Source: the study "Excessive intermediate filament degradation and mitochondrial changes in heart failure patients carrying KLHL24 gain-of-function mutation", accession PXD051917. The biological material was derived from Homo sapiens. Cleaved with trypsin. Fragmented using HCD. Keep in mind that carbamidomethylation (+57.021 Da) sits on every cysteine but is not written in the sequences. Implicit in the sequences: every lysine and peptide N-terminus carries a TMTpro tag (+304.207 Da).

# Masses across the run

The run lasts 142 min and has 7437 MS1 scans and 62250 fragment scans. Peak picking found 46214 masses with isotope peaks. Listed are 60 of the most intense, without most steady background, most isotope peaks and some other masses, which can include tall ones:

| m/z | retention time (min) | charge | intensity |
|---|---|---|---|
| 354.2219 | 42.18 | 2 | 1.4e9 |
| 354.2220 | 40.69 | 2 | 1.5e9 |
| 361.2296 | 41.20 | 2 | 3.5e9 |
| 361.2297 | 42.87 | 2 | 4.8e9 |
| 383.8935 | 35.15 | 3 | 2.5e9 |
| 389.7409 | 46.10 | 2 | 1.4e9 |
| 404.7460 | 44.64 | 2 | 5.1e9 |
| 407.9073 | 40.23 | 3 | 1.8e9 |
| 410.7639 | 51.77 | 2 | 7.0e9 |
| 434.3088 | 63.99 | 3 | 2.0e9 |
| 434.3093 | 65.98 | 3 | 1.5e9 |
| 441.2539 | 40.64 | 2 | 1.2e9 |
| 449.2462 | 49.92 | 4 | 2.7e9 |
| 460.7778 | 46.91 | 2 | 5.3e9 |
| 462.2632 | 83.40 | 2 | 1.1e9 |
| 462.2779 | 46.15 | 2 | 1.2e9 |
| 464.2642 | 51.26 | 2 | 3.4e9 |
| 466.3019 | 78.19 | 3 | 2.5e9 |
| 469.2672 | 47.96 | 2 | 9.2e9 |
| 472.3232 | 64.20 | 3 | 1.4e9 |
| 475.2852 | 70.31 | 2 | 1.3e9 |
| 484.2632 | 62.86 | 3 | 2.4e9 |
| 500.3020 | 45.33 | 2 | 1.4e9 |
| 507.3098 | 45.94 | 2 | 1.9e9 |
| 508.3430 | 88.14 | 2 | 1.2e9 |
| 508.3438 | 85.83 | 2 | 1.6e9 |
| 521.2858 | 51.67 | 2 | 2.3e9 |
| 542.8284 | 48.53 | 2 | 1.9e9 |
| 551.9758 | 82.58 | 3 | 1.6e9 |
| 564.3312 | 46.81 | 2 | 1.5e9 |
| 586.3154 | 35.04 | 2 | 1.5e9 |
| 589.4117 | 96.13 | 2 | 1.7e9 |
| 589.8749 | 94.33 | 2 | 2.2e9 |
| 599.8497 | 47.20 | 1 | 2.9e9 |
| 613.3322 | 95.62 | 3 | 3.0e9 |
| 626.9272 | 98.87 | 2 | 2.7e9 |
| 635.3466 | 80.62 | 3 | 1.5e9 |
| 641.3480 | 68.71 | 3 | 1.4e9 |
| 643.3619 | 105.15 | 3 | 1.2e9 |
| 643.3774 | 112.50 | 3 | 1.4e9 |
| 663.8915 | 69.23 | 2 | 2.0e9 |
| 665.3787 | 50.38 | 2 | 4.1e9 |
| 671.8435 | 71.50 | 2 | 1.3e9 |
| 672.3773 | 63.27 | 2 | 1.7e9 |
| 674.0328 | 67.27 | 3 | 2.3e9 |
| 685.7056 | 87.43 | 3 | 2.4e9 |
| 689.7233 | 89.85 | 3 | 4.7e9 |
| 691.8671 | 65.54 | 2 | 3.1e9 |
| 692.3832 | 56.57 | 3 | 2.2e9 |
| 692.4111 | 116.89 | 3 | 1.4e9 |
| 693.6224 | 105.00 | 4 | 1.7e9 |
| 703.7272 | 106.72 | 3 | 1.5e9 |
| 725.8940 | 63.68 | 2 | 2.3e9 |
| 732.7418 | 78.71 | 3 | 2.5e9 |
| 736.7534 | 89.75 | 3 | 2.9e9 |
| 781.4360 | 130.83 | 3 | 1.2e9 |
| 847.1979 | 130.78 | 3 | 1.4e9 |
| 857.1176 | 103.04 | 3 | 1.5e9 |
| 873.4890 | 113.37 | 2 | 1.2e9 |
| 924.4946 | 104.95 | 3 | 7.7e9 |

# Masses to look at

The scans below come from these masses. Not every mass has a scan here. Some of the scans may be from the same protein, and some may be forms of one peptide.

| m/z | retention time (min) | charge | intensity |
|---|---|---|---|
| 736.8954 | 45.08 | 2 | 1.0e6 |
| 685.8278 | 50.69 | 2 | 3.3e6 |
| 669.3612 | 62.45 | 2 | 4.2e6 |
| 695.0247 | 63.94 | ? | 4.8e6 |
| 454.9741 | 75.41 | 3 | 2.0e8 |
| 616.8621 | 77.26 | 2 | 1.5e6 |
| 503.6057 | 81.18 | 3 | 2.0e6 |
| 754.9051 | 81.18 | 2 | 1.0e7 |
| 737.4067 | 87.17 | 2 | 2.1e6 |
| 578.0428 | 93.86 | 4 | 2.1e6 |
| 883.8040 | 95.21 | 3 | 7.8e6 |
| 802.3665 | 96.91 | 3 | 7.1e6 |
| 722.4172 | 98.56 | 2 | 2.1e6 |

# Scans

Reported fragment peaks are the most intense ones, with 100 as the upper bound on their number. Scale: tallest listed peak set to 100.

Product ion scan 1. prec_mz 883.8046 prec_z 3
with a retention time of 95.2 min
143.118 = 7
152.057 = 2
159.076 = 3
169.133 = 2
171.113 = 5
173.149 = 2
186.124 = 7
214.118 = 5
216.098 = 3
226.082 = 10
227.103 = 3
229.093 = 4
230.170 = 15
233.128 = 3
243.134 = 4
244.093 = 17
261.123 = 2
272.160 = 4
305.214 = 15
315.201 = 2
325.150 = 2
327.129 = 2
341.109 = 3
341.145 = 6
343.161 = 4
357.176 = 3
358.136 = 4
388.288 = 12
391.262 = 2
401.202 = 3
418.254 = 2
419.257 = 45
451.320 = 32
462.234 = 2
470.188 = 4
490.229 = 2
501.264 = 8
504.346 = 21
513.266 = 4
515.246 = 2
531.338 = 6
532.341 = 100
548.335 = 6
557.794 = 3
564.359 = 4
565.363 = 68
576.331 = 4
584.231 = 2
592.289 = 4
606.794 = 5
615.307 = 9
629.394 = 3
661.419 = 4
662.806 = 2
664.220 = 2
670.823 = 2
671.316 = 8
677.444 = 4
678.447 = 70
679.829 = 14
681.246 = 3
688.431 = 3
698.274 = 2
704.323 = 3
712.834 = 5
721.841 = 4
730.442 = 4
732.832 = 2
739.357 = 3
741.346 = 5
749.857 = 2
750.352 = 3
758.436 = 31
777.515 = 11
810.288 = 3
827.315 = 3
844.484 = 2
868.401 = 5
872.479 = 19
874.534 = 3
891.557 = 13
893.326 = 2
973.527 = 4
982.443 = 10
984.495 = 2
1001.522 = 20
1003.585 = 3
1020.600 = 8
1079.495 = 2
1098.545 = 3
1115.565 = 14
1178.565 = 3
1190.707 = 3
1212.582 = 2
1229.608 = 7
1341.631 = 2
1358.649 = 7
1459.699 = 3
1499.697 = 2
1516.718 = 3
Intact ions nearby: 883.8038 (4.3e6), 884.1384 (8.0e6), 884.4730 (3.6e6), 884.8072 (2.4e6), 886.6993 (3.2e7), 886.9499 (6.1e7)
Leading candidate: NLPENENNETGLENVINK - 0.99
Source protein: E3 ubiquitin-protein ligase UBR1 (UBR1, Q8IWV7)
Matched peaks:
  451.320 y1+
  565.363 y2+
  678.447 y3+
  777.515 y4+
  891.557 y5+
  1020.600 y6+
  1190.707 y8+
  419.257 b1+
  532.341 b2+
  629.394 b3+
  758.436 b4+
  872.479 b5+
  1001.522 b6+
  1115.565 b7+
  1229.608 b8+
  1358.649 b9+
  1459.699 b10+
  1516.718 b11+
  548.335 y2-NH3+
  661.419 y3-NH3+
  874.534 y5-NH3+
  984.495 b6-NH3+
  1098.545 b7-NH3+
  1212.582 b8-NH3+
  1341.631 b9-NH3+
  1499.697 b11-NH3+
  391.262 a1+
  504.346 a2+
  730.442 a4+
  844.484 a5+
  973.527 a6+
  143.118 internal GL-CO
  159.076 internal TG
  171.113 internal GL
  186.124 internal NV-CO
  214.118 internal NV
  216.098 internal EN-CO
  226.082 internal EN-H2O
  227.103 internal PE
  229.093 internal NN
  243.134 internal LE
  244.093 internal EN
  272.160 internal TGL
  325.150 internal ENV-H2O
  341.145 internal PEN
  343.161 internal ENV
  357.176 internal LEN
  358.136 internal NEN
  401.202 internal ETGL
  470.188 internal PENE
  584.231 internal PENEN
  698.274 internal PENENN
  305.214 whole tag

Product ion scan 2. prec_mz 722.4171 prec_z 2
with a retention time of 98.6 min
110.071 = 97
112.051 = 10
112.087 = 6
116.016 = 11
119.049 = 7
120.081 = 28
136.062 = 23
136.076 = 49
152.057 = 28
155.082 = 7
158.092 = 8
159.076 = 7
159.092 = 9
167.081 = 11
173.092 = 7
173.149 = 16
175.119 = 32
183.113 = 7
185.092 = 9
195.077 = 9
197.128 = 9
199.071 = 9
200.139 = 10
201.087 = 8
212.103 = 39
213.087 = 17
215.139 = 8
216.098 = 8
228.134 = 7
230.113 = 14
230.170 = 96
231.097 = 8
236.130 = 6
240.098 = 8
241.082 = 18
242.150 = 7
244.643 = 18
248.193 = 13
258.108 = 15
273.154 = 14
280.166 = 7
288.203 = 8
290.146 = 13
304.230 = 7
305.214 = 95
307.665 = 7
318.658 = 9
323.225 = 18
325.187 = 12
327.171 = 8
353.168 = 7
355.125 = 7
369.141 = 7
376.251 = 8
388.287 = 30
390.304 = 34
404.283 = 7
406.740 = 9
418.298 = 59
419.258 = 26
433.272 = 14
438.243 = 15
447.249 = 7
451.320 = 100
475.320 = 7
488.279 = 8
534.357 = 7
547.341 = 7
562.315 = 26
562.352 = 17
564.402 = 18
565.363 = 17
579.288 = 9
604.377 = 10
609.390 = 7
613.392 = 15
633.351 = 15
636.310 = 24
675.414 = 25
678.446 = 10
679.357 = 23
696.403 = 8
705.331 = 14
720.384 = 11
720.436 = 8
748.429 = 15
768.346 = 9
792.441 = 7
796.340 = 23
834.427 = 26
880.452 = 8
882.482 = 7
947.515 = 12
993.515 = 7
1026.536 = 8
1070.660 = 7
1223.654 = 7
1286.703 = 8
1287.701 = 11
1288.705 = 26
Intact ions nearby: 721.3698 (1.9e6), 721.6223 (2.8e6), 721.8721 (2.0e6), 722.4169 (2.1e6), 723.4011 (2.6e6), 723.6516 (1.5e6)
Leading candidate: LGSWMNK - 0.99
Source protein: E3 ubiquitin-protein ligase UBR1 (UBR1, Q8IWV7)
Matched peaks:
  451.320 y1+
  565.363 y2+
  696.403 y3+
  882.482 y4+
  1026.536 y6+
  418.298 b1+
  475.320 b2+
  562.352 b3+
  748.429 b4+
  993.515 b6+
  390.304 a1+
  534.357 a3+
  720.436 a4+
  159.092 imm W
  305.214 whole tag

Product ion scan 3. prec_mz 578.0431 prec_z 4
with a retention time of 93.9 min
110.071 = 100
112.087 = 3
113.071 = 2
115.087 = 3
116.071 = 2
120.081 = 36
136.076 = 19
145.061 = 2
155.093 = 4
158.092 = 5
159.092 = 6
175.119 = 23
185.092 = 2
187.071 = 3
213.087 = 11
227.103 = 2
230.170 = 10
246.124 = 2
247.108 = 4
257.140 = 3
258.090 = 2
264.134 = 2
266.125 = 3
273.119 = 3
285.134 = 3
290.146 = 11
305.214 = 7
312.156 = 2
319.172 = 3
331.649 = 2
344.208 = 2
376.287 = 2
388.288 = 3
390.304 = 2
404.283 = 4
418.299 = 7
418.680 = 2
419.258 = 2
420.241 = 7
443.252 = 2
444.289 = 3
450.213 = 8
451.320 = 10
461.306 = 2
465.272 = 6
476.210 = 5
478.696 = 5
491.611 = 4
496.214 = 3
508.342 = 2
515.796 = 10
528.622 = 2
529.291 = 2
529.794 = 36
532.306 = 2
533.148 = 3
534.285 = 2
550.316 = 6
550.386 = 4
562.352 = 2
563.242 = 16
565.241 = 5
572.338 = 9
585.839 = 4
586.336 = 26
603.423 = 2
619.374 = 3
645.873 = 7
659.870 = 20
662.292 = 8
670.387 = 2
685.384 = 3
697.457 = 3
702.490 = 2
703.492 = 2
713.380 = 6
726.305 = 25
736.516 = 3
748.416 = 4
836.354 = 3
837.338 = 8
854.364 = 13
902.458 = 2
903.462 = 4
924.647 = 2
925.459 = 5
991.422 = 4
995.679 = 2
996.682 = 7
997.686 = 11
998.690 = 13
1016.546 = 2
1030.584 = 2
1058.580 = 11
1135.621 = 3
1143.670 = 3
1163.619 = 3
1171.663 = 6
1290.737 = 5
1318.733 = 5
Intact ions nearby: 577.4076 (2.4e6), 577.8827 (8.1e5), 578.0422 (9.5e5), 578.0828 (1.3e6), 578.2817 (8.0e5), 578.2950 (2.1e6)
Leading candidate: RPELEEIFHQYSGEDR - 0.99
Source protein: 1-phosphatidylinositol 4,5-bisphosphate phosphodiesterase delta-3 (PLCD3, Q8N3E9)
Matched peaks:
  175.119 y1+
  290.146 y2+
  476.210 y4+
  563.242 y5+
  726.305 y6+
  854.364 y7+
  991.422 y8+
  496.214 y8++
  344.208 b3++
  465.272 b5++
  1058.580 b6+
  529.794 b6++
  1171.663 b7+
  586.336 b7++
  1318.733 b8+
  659.870 b8++
  528.622 b10+++
  158.092 y1-NH3+
  273.119 y2-NH3+
  836.354 y7-H2O+
  837.338 y7-NH3+
  418.680 y7-H2O++
  670.387 b3-NH3+
  1030.584 a6+
  1143.670 a7+
  1290.737 a8+
  145.061 internal SG
  187.071 internal GE
  227.103 internal PE
  257.140 internal FH-CO
  266.125 internal HQ
  285.134 internal FH
  110.071 imm H
  112.087 imm R-NH3
  120.081 imm F
  136.076 imm Y
  305.214 whole tag
Probable co-eluting peptide: VGTGEPCCDWVGDEGAGHFVK (5+), giving y1+ 451.320, b2+ 461.306, y2+ 550.386, b3+ 562.352, b4+ 619.374, y3+ 697.457, b5+ 748.416

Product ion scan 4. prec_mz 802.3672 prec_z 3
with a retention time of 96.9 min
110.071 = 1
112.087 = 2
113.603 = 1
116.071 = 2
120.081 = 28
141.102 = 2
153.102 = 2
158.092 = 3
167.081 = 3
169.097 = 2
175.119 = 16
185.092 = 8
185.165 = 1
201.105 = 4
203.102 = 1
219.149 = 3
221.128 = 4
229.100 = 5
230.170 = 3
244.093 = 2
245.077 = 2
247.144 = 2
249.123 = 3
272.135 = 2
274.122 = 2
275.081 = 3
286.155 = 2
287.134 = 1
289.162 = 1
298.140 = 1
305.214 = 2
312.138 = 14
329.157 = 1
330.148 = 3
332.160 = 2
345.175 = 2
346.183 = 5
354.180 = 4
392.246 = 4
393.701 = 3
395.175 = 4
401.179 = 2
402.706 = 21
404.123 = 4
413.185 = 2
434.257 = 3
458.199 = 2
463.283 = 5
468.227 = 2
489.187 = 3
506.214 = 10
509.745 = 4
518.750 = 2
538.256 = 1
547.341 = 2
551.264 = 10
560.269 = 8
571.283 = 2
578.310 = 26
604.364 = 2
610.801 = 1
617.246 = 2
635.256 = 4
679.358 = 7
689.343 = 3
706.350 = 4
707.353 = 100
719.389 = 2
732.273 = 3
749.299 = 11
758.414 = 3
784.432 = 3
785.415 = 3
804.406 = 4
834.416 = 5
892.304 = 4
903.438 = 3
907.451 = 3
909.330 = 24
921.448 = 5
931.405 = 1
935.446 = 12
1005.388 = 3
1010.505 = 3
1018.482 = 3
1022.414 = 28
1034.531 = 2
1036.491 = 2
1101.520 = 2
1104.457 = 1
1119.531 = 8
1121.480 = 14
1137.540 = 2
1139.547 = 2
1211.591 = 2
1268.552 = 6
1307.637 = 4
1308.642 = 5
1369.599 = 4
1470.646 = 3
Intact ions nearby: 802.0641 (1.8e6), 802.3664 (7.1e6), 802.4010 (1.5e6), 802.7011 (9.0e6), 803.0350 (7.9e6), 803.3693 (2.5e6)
Leading candidate: SADEPMTTFVLCNECGNR - 0.99
Source protein: Transcription elongation factor A protein 3 (TCEA3, O75764)
Matched peaks:
  175.119 y1+
  289.162 y2+
  346.183 y3+
  506.214 y4+
  635.256 y5+
  749.299 y6+
  909.330 y7+
  1022.414 y8+
  1121.480 y9+
  1268.552 y10+
  1369.599 y11+
  1470.646 y12+
  392.246 b1+
  463.283 b2+
  578.310 b3+
  707.353 b4+
  804.406 b5+
  935.446 b6+
  1036.491 b7+
  1137.540 b8+
  158.092 y1-NH3+
  272.135 y2-NH3+
  329.157 y3-NH3+
  489.187 y4-NH3+
  617.246 y5-H2O+
  732.273 y6-NH3+
  892.304 y7-NH3+
  1005.388 y8-NH3+
  1104.457 y9-NH3+
  689.343 b4-H2O+
  1018.482 b7-H2O+
  1119.531 b8-H2O+
  679.358 a4+
  907.451 a6+
  185.092 internal TT-H2O
  201.105 internal PM-CO
  203.102 internal TT
  219.149 internal FV-CO
  221.128 internal TF-CO
  229.100 internal PM
  244.093 internal NE
  245.077 internal DE
  247.144 internal FV
  249.123 internal TF
  274.122 internal LC
  275.081 internal CN
  312.138 internal PMT-H2O
  330.148 internal PMT
  404.123 internal CNE
  112.087 imm R-NH3
  120.081 imm F
  305.214 whole tag

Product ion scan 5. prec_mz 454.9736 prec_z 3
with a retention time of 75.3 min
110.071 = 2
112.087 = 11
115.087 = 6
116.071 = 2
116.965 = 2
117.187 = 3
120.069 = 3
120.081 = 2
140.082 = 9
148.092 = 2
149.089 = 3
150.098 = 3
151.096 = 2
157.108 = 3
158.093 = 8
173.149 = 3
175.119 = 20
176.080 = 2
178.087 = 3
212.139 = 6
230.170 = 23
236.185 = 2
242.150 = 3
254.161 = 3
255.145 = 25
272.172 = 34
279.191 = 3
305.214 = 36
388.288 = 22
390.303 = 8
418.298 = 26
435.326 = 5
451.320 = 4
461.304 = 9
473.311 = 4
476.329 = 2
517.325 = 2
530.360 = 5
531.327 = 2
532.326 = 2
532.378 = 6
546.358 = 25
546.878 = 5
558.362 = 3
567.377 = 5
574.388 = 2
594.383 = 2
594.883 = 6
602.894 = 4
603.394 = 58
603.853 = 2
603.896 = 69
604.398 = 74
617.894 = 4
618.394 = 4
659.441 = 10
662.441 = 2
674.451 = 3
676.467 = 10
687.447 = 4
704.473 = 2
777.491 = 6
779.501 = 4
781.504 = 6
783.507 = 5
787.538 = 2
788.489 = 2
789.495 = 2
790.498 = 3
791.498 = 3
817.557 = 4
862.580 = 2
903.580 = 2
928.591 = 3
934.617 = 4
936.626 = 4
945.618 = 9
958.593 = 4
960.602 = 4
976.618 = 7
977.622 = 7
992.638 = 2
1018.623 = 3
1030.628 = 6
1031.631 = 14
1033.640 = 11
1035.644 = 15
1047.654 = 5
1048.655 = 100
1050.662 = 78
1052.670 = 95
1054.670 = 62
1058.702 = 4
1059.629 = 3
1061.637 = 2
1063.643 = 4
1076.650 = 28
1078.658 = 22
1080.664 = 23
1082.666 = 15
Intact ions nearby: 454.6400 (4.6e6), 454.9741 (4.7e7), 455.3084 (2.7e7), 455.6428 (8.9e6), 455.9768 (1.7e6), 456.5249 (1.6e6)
Leading candidate: no peptide assigned

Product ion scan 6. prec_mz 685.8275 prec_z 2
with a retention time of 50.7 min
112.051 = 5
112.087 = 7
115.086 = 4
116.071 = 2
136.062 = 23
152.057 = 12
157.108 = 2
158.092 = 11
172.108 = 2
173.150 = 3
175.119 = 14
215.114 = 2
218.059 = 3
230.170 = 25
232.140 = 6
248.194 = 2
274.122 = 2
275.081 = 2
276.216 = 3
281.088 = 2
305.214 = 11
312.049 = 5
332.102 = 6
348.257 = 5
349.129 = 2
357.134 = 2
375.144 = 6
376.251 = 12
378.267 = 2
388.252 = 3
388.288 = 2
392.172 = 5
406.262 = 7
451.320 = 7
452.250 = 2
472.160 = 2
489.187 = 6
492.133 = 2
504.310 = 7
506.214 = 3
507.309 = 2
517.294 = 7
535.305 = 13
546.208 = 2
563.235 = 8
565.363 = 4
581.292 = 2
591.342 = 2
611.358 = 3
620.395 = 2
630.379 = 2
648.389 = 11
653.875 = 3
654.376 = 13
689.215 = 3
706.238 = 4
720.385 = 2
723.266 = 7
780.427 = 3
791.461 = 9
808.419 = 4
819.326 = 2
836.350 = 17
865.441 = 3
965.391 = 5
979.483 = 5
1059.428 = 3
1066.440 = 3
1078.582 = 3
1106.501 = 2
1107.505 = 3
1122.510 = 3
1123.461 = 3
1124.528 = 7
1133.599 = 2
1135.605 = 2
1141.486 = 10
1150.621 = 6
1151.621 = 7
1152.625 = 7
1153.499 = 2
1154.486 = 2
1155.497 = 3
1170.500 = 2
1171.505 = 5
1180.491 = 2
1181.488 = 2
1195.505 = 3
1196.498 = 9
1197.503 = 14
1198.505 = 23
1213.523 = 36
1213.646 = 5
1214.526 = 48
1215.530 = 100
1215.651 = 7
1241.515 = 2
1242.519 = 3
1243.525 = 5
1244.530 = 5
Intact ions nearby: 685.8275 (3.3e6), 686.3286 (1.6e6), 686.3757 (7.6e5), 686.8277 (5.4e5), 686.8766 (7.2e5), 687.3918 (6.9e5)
Leading candidate: TELCGNCGR - 0.99
Source protein: TRAF-type zinc finger domain-containing protein 1 (TRAFD1, O14545)
Matched peaks:
  175.119 y1+
  232.140 y2+
  392.172 y3+
  506.214 y4+
  563.235 y5+
  723.266 y6+
  836.350 y7+
  965.391 y8+
  406.262 b1+
  535.305 b2+
  648.389 b3+
  808.419 b4+
  865.441 b5+
  979.483 b6+
  157.108 y1-H2O+
  158.092 y1-NH3+
  215.114 y2-NH3+
  375.144 y3-NH3+
  489.187 y4-NH3+
  546.208 y5-NH3+
  706.238 y6-NH3+
  819.326 y7-NH3+
  517.294 b2-H2O+
  630.379 b3-H2O+
  378.267 a1+
  507.309 a2+
  620.395 a3+
  780.427 a4+
  332.102 internal CGN
  492.133 internal CGNC
  112.087 imm R-NH3
  305.214 whole tag

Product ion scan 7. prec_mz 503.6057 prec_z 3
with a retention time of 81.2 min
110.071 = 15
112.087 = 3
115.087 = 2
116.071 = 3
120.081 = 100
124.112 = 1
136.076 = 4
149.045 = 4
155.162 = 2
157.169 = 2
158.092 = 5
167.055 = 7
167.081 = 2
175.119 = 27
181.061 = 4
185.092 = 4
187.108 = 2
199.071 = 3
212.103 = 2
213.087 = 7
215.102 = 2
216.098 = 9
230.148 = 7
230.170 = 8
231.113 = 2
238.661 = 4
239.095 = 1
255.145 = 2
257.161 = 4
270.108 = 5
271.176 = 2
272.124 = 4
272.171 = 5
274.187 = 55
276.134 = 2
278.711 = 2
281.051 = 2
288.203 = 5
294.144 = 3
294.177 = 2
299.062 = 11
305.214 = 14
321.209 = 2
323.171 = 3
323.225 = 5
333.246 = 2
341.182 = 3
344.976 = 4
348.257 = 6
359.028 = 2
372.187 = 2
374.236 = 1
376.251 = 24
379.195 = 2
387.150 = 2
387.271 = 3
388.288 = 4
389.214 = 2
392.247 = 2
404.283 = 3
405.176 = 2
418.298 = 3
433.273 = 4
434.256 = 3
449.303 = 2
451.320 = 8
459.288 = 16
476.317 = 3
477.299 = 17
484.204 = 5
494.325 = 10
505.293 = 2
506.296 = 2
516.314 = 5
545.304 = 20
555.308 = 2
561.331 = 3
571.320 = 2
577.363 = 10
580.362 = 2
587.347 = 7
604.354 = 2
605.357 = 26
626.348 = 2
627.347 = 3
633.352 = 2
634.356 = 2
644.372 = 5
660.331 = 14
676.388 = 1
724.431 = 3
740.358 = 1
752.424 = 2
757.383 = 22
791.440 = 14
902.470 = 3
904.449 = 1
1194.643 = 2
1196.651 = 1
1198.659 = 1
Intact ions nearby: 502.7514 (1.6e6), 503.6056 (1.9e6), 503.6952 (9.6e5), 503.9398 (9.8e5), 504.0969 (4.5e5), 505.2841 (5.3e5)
Leading candidate: ATQFPDGVDVR - 0.99
Source protein: Lysosomal phospholipase A and acyltransferase (PLA2G15, Q8NCC3)
Matched peaks:
  175.119 y1+
  274.187 y2+
  389.214 y3+
  545.304 y5+
  660.331 y6+
  757.383 y7+
  379.195 y7++
  904.449 y8+
  376.251 b1+
  477.299 b2+
  605.357 b3+
  752.424 b4+
  158.092 y1-NH3+
  257.161 y2-NH3+
  372.187 y3-NH3+
  740.358 y7-NH3+
  459.288 b2-H2O+
  587.347 b3-H2O+
  348.257 a1+
  449.303 a2+
  577.363 a3+
  724.431 a4+
  185.092 internal PD-CO
  187.108 internal VD-CO
  213.087 internal PD
  215.102 internal VD
  270.108 internal PDG
  272.124 internal DGV
  276.134 internal QF
  387.150 internal DGVD
  484.204 internal PDGVD
  112.087 imm R-NH3
  120.081 imm F
  305.214 whole tag

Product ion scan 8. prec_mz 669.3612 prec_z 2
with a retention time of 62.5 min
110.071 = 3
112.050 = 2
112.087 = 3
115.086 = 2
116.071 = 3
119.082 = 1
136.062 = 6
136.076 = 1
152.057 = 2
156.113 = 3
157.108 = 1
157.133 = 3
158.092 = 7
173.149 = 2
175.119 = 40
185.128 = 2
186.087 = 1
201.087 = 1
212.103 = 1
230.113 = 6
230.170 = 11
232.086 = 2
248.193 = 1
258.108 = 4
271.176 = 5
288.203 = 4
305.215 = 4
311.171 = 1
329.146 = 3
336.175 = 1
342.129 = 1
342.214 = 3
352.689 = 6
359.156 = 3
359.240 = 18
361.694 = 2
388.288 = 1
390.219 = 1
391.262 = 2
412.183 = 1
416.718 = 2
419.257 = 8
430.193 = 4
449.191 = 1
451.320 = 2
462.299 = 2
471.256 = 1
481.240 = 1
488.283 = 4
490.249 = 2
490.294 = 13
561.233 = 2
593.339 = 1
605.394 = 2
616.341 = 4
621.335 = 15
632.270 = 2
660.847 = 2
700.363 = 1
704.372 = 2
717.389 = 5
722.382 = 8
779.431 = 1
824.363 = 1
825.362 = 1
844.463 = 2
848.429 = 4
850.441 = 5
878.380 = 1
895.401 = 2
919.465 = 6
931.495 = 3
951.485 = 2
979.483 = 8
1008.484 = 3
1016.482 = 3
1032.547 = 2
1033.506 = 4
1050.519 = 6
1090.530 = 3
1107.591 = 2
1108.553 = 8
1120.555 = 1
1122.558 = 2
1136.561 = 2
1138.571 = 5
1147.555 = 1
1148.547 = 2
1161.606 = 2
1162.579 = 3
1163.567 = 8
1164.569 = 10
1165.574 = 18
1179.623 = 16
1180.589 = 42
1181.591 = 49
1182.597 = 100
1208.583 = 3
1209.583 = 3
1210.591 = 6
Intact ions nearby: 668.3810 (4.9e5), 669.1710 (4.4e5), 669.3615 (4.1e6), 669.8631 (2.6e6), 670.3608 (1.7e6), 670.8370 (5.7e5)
Leading candidate: NAMTQEAIR - 0.99
Source protein: Transcription elongation factor A protein 3 (TCEA3, O75764)
Matched peaks:
  175.119 y1+
  288.203 y2+
  359.240 y3+
  488.283 y4+
  616.341 y5+
  717.389 y6+
  848.429 y7+
  919.465 y8+
  419.257 b1+
  490.294 b2+
  621.335 b3+
  722.382 b4+
  850.441 b5+
  979.483 b6+
  1050.519 b7+
  157.108 y1-H2O+
  158.092 y1-NH3+
  271.176 y2-NH3+
  342.214 y3-NH3+
  471.256 y4-NH3+
  700.363 y6-NH3+
  704.372 b4-H2O+
  391.262 a1+
  462.299 a2+
  593.339 a3+
  951.485 a6+
  660.847 prec-NH3++
  329.146 internal QEA
  359.156 internal TQE
  430.193 internal TQEA
  112.087 imm R-NH3
  305.215 whole tag

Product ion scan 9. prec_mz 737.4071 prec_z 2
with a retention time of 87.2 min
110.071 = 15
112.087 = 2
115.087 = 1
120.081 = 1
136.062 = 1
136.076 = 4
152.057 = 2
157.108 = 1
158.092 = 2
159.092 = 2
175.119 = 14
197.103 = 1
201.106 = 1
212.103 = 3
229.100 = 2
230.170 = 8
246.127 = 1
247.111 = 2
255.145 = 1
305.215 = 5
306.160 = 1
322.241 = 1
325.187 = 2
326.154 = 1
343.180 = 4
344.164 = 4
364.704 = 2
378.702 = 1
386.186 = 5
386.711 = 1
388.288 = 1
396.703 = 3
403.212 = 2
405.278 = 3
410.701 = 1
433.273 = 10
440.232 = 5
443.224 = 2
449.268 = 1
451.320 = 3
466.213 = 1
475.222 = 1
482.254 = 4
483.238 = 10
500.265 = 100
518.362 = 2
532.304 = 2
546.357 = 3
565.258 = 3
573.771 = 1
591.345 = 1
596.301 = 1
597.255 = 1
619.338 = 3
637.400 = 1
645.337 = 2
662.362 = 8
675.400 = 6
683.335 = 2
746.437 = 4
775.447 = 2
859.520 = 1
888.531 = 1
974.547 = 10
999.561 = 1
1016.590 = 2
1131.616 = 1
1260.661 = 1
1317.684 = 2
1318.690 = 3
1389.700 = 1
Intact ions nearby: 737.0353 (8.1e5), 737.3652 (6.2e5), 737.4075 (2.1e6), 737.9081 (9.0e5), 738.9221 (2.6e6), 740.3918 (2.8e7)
Leading candidate: QIEALDPPMR - 0.99
Source protein: TRAF-type zinc finger domain-containing protein 1 (TRAFD1, O14545)
Matched peaks:
  175.119 y1+
  306.160 y2+
  403.212 y3+
  500.265 y4+
  433.273 b1+
  546.357 b2+
  675.400 b3+
  746.437 b4+
  859.520 b5+
  974.547 b6+
  157.108 y1-H2O+
  158.092 y1-NH3+
  386.186 y3-NH3+
  482.254 y4-H2O+
  483.238 y4-NH3+
  405.278 a1+
  518.362 a2+
  201.106 internal PM-CO
  229.100 internal PM
  326.154 internal PPM
  112.087 imm R-NH3
  305.215 whole tag

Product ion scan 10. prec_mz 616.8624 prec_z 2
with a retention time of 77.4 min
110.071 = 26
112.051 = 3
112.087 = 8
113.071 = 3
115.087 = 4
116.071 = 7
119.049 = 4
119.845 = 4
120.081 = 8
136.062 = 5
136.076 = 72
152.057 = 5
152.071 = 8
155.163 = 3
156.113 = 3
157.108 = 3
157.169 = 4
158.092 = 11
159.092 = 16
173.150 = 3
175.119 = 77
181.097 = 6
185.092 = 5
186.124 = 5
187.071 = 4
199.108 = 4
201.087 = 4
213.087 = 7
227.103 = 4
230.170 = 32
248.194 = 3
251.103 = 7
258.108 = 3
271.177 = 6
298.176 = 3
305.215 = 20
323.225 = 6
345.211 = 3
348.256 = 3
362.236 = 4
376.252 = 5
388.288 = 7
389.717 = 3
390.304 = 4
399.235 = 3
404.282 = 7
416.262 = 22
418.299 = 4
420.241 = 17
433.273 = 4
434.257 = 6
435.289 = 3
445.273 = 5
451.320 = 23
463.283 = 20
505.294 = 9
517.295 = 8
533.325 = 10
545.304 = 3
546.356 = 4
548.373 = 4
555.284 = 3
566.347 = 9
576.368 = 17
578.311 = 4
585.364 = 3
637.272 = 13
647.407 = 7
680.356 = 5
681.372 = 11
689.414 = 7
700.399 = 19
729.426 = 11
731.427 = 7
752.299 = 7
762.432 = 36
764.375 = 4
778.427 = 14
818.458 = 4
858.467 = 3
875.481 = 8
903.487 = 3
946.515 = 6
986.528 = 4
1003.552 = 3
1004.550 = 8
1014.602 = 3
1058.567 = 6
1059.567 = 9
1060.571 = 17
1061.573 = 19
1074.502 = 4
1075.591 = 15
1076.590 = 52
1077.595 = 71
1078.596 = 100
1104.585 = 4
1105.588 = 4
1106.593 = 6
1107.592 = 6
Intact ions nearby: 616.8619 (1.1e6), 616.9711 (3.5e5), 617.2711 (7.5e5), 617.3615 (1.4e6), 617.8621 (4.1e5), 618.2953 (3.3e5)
Leading candidate: VEPTVLDR - 0.90
Source protein: Zinc finger protein 609 (ZNF609, O15014)
Matched peaks:
  175.119 y1+
  700.399 y6+
  404.282 b1+
  533.325 b2+
  731.427 b4+
  157.108 y1-H2O+
  158.092 y1-NH3+
  112.087 imm R-NH3
  305.215 whole tag

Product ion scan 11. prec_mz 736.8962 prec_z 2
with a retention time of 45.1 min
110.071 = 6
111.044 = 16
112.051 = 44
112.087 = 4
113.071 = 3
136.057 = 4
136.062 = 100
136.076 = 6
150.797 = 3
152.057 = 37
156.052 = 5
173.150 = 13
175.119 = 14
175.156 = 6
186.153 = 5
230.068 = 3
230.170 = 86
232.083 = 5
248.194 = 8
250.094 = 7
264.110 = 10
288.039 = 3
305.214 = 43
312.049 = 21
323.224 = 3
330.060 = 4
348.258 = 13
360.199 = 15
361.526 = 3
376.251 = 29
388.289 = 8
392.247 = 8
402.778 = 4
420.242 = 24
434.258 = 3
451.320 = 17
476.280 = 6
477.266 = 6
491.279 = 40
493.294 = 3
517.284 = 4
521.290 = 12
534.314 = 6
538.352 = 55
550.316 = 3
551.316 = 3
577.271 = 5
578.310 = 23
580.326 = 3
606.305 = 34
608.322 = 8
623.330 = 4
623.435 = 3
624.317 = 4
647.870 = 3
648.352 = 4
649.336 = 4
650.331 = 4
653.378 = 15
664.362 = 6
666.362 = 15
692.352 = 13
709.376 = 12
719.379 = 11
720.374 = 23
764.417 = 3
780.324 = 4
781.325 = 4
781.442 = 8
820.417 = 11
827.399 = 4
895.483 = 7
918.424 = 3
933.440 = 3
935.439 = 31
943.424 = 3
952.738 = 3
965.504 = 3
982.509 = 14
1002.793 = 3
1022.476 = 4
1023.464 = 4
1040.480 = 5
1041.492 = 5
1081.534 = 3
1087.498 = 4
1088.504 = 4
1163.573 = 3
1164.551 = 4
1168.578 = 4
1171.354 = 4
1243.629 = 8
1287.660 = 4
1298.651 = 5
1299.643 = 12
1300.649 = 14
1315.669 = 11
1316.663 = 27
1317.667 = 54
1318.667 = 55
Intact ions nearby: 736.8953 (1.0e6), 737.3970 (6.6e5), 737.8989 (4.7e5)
Leading candidate: ADSNQDSK - 0.99
Source protein: 1-phosphatidylinositol 4,5-bisphosphate phosphodiesterase delta-3 (PLCD3, Q8N3E9)
Matched peaks:
  451.320 y1+
  538.352 y2+
  653.378 y3+
  781.442 y4+
  895.483 y5+
  982.509 y6+
  376.251 b1+
  491.279 b2+
  578.310 b3+
  692.352 b4+
  820.417 b5+
  935.439 b6+
  1022.476 b7+
  764.417 y4-NH3+
  348.258 a1+
  550.316 a3+
  664.362 a4+
  305.214 whole tag

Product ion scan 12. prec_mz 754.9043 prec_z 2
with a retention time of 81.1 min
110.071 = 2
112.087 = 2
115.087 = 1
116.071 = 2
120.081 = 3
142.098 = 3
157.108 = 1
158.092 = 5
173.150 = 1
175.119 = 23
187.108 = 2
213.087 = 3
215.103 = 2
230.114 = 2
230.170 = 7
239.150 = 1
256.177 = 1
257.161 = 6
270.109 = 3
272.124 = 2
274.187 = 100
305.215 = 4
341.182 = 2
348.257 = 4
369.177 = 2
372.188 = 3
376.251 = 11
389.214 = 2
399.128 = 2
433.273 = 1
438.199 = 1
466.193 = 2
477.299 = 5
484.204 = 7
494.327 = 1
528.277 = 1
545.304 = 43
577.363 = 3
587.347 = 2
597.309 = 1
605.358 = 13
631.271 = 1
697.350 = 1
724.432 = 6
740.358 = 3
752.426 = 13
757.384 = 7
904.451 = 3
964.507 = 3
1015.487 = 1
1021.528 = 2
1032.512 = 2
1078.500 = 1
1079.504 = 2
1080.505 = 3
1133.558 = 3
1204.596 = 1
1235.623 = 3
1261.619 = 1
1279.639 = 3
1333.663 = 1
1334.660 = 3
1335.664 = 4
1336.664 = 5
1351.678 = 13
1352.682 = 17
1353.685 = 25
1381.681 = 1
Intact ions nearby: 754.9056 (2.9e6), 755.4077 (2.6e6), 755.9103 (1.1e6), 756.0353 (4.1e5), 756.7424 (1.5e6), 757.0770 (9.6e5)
Same neutral mass as scan 7, in a different charge state and at about the same time. Shared peaks include that scan's b3+, b4+, y1+, y2+, y3+, y5+, y7+ and y8+.
Leading candidate: ATQFPDGVDVR - 0.99
Source protein: Lysosomal phospholipase A and acyltransferase (PLA2G15, Q8NCC3)
Matched peaks:
  175.119 y1+
  274.187 y2+
  389.214 y3+
  545.304 y5+
  757.384 y7+
  904.451 y8+
  1032.512 y9+
  1133.558 y10+
  376.251 b1+
  477.299 b2+
  605.358 b3+
  752.426 b4+
  964.507 b6+
  1021.528 b7+
  1235.623 b9+
  157.108 y1-H2O+
  158.092 y1-NH3+
  256.177 y2-H2O+
  257.161 y2-NH3+
  372.188 y3-NH3+
  528.277 y5-NH3+
  740.358 y7-NH3+
  1015.487 y9-NH3+
  587.347 b3-H2O+
  348.257 a1+
  577.363 a3+
  724.432 a4+
  187.108 internal VD-CO
  213.087 internal PD
  215.103 internal VD
  230.114 internal TQ
  270.109 internal PDG
  272.124 internal DGV
  369.177 internal PDGV
  484.204 internal PDGVD
  112.087 imm R-NH3
  120.081 imm F
  305.215 whole tag

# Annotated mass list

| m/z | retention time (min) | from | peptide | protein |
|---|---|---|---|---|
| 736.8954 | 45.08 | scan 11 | ADSNQDSK | PLCD3 |
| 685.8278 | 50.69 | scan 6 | TELCGNCGR | TRAFD1 |
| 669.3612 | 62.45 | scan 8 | NAMTQEAIR | TCEA3 |
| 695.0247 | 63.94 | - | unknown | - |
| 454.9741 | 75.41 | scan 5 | unknown | - |
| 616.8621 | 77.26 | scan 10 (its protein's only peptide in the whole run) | VEPTVLDR | ZNF609 (rests on one peptide) |
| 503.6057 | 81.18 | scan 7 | ATQFPDGVDVR | PLA2G15 |
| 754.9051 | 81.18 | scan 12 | ATQFPDGVDVR | PLA2G15 |
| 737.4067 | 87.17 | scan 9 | QIEALDPPMR | TRAFD1 |
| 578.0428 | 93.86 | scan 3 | RPELEEIFHQYSGEDR | PLCD3 |
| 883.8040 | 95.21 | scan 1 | NLPENENNETGLENVINK | UBR1 |
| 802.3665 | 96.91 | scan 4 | SADEPMTTFVLCNECGNR | TCEA3 |
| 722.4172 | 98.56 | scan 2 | LGSWMNK | UBR1 |

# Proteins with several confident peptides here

- Scans 1 and 2: 2 peptides of E3 ubiquitin-protein ligase UBR1 (UBR1, Q8IWV7). These scans cover residues 317-323 and 789-806 of its 1749 residues.
- Scans 3 and 11: 2 peptides of 1-phosphatidylinositol 4,5-bisphosphate phosphodiesterase delta-3 (PLCD3, Q8N3E9). These scans cover residues 194-201 and 253-268 of its 789 residues.
- Scans 4 and 8: 2 peptides of Transcription elongation factor A protein 3 (TCEA3, O75764). These scans cover residues 285-293 and 327-344 of its 348 residues.
- Scans 6 and 9: 2 peptides of TRAF-type zinc finger domain-containing protein 1 (TRAFD1, O14545). These scans cover residues 113-121 and 171-180 of its 582 residues.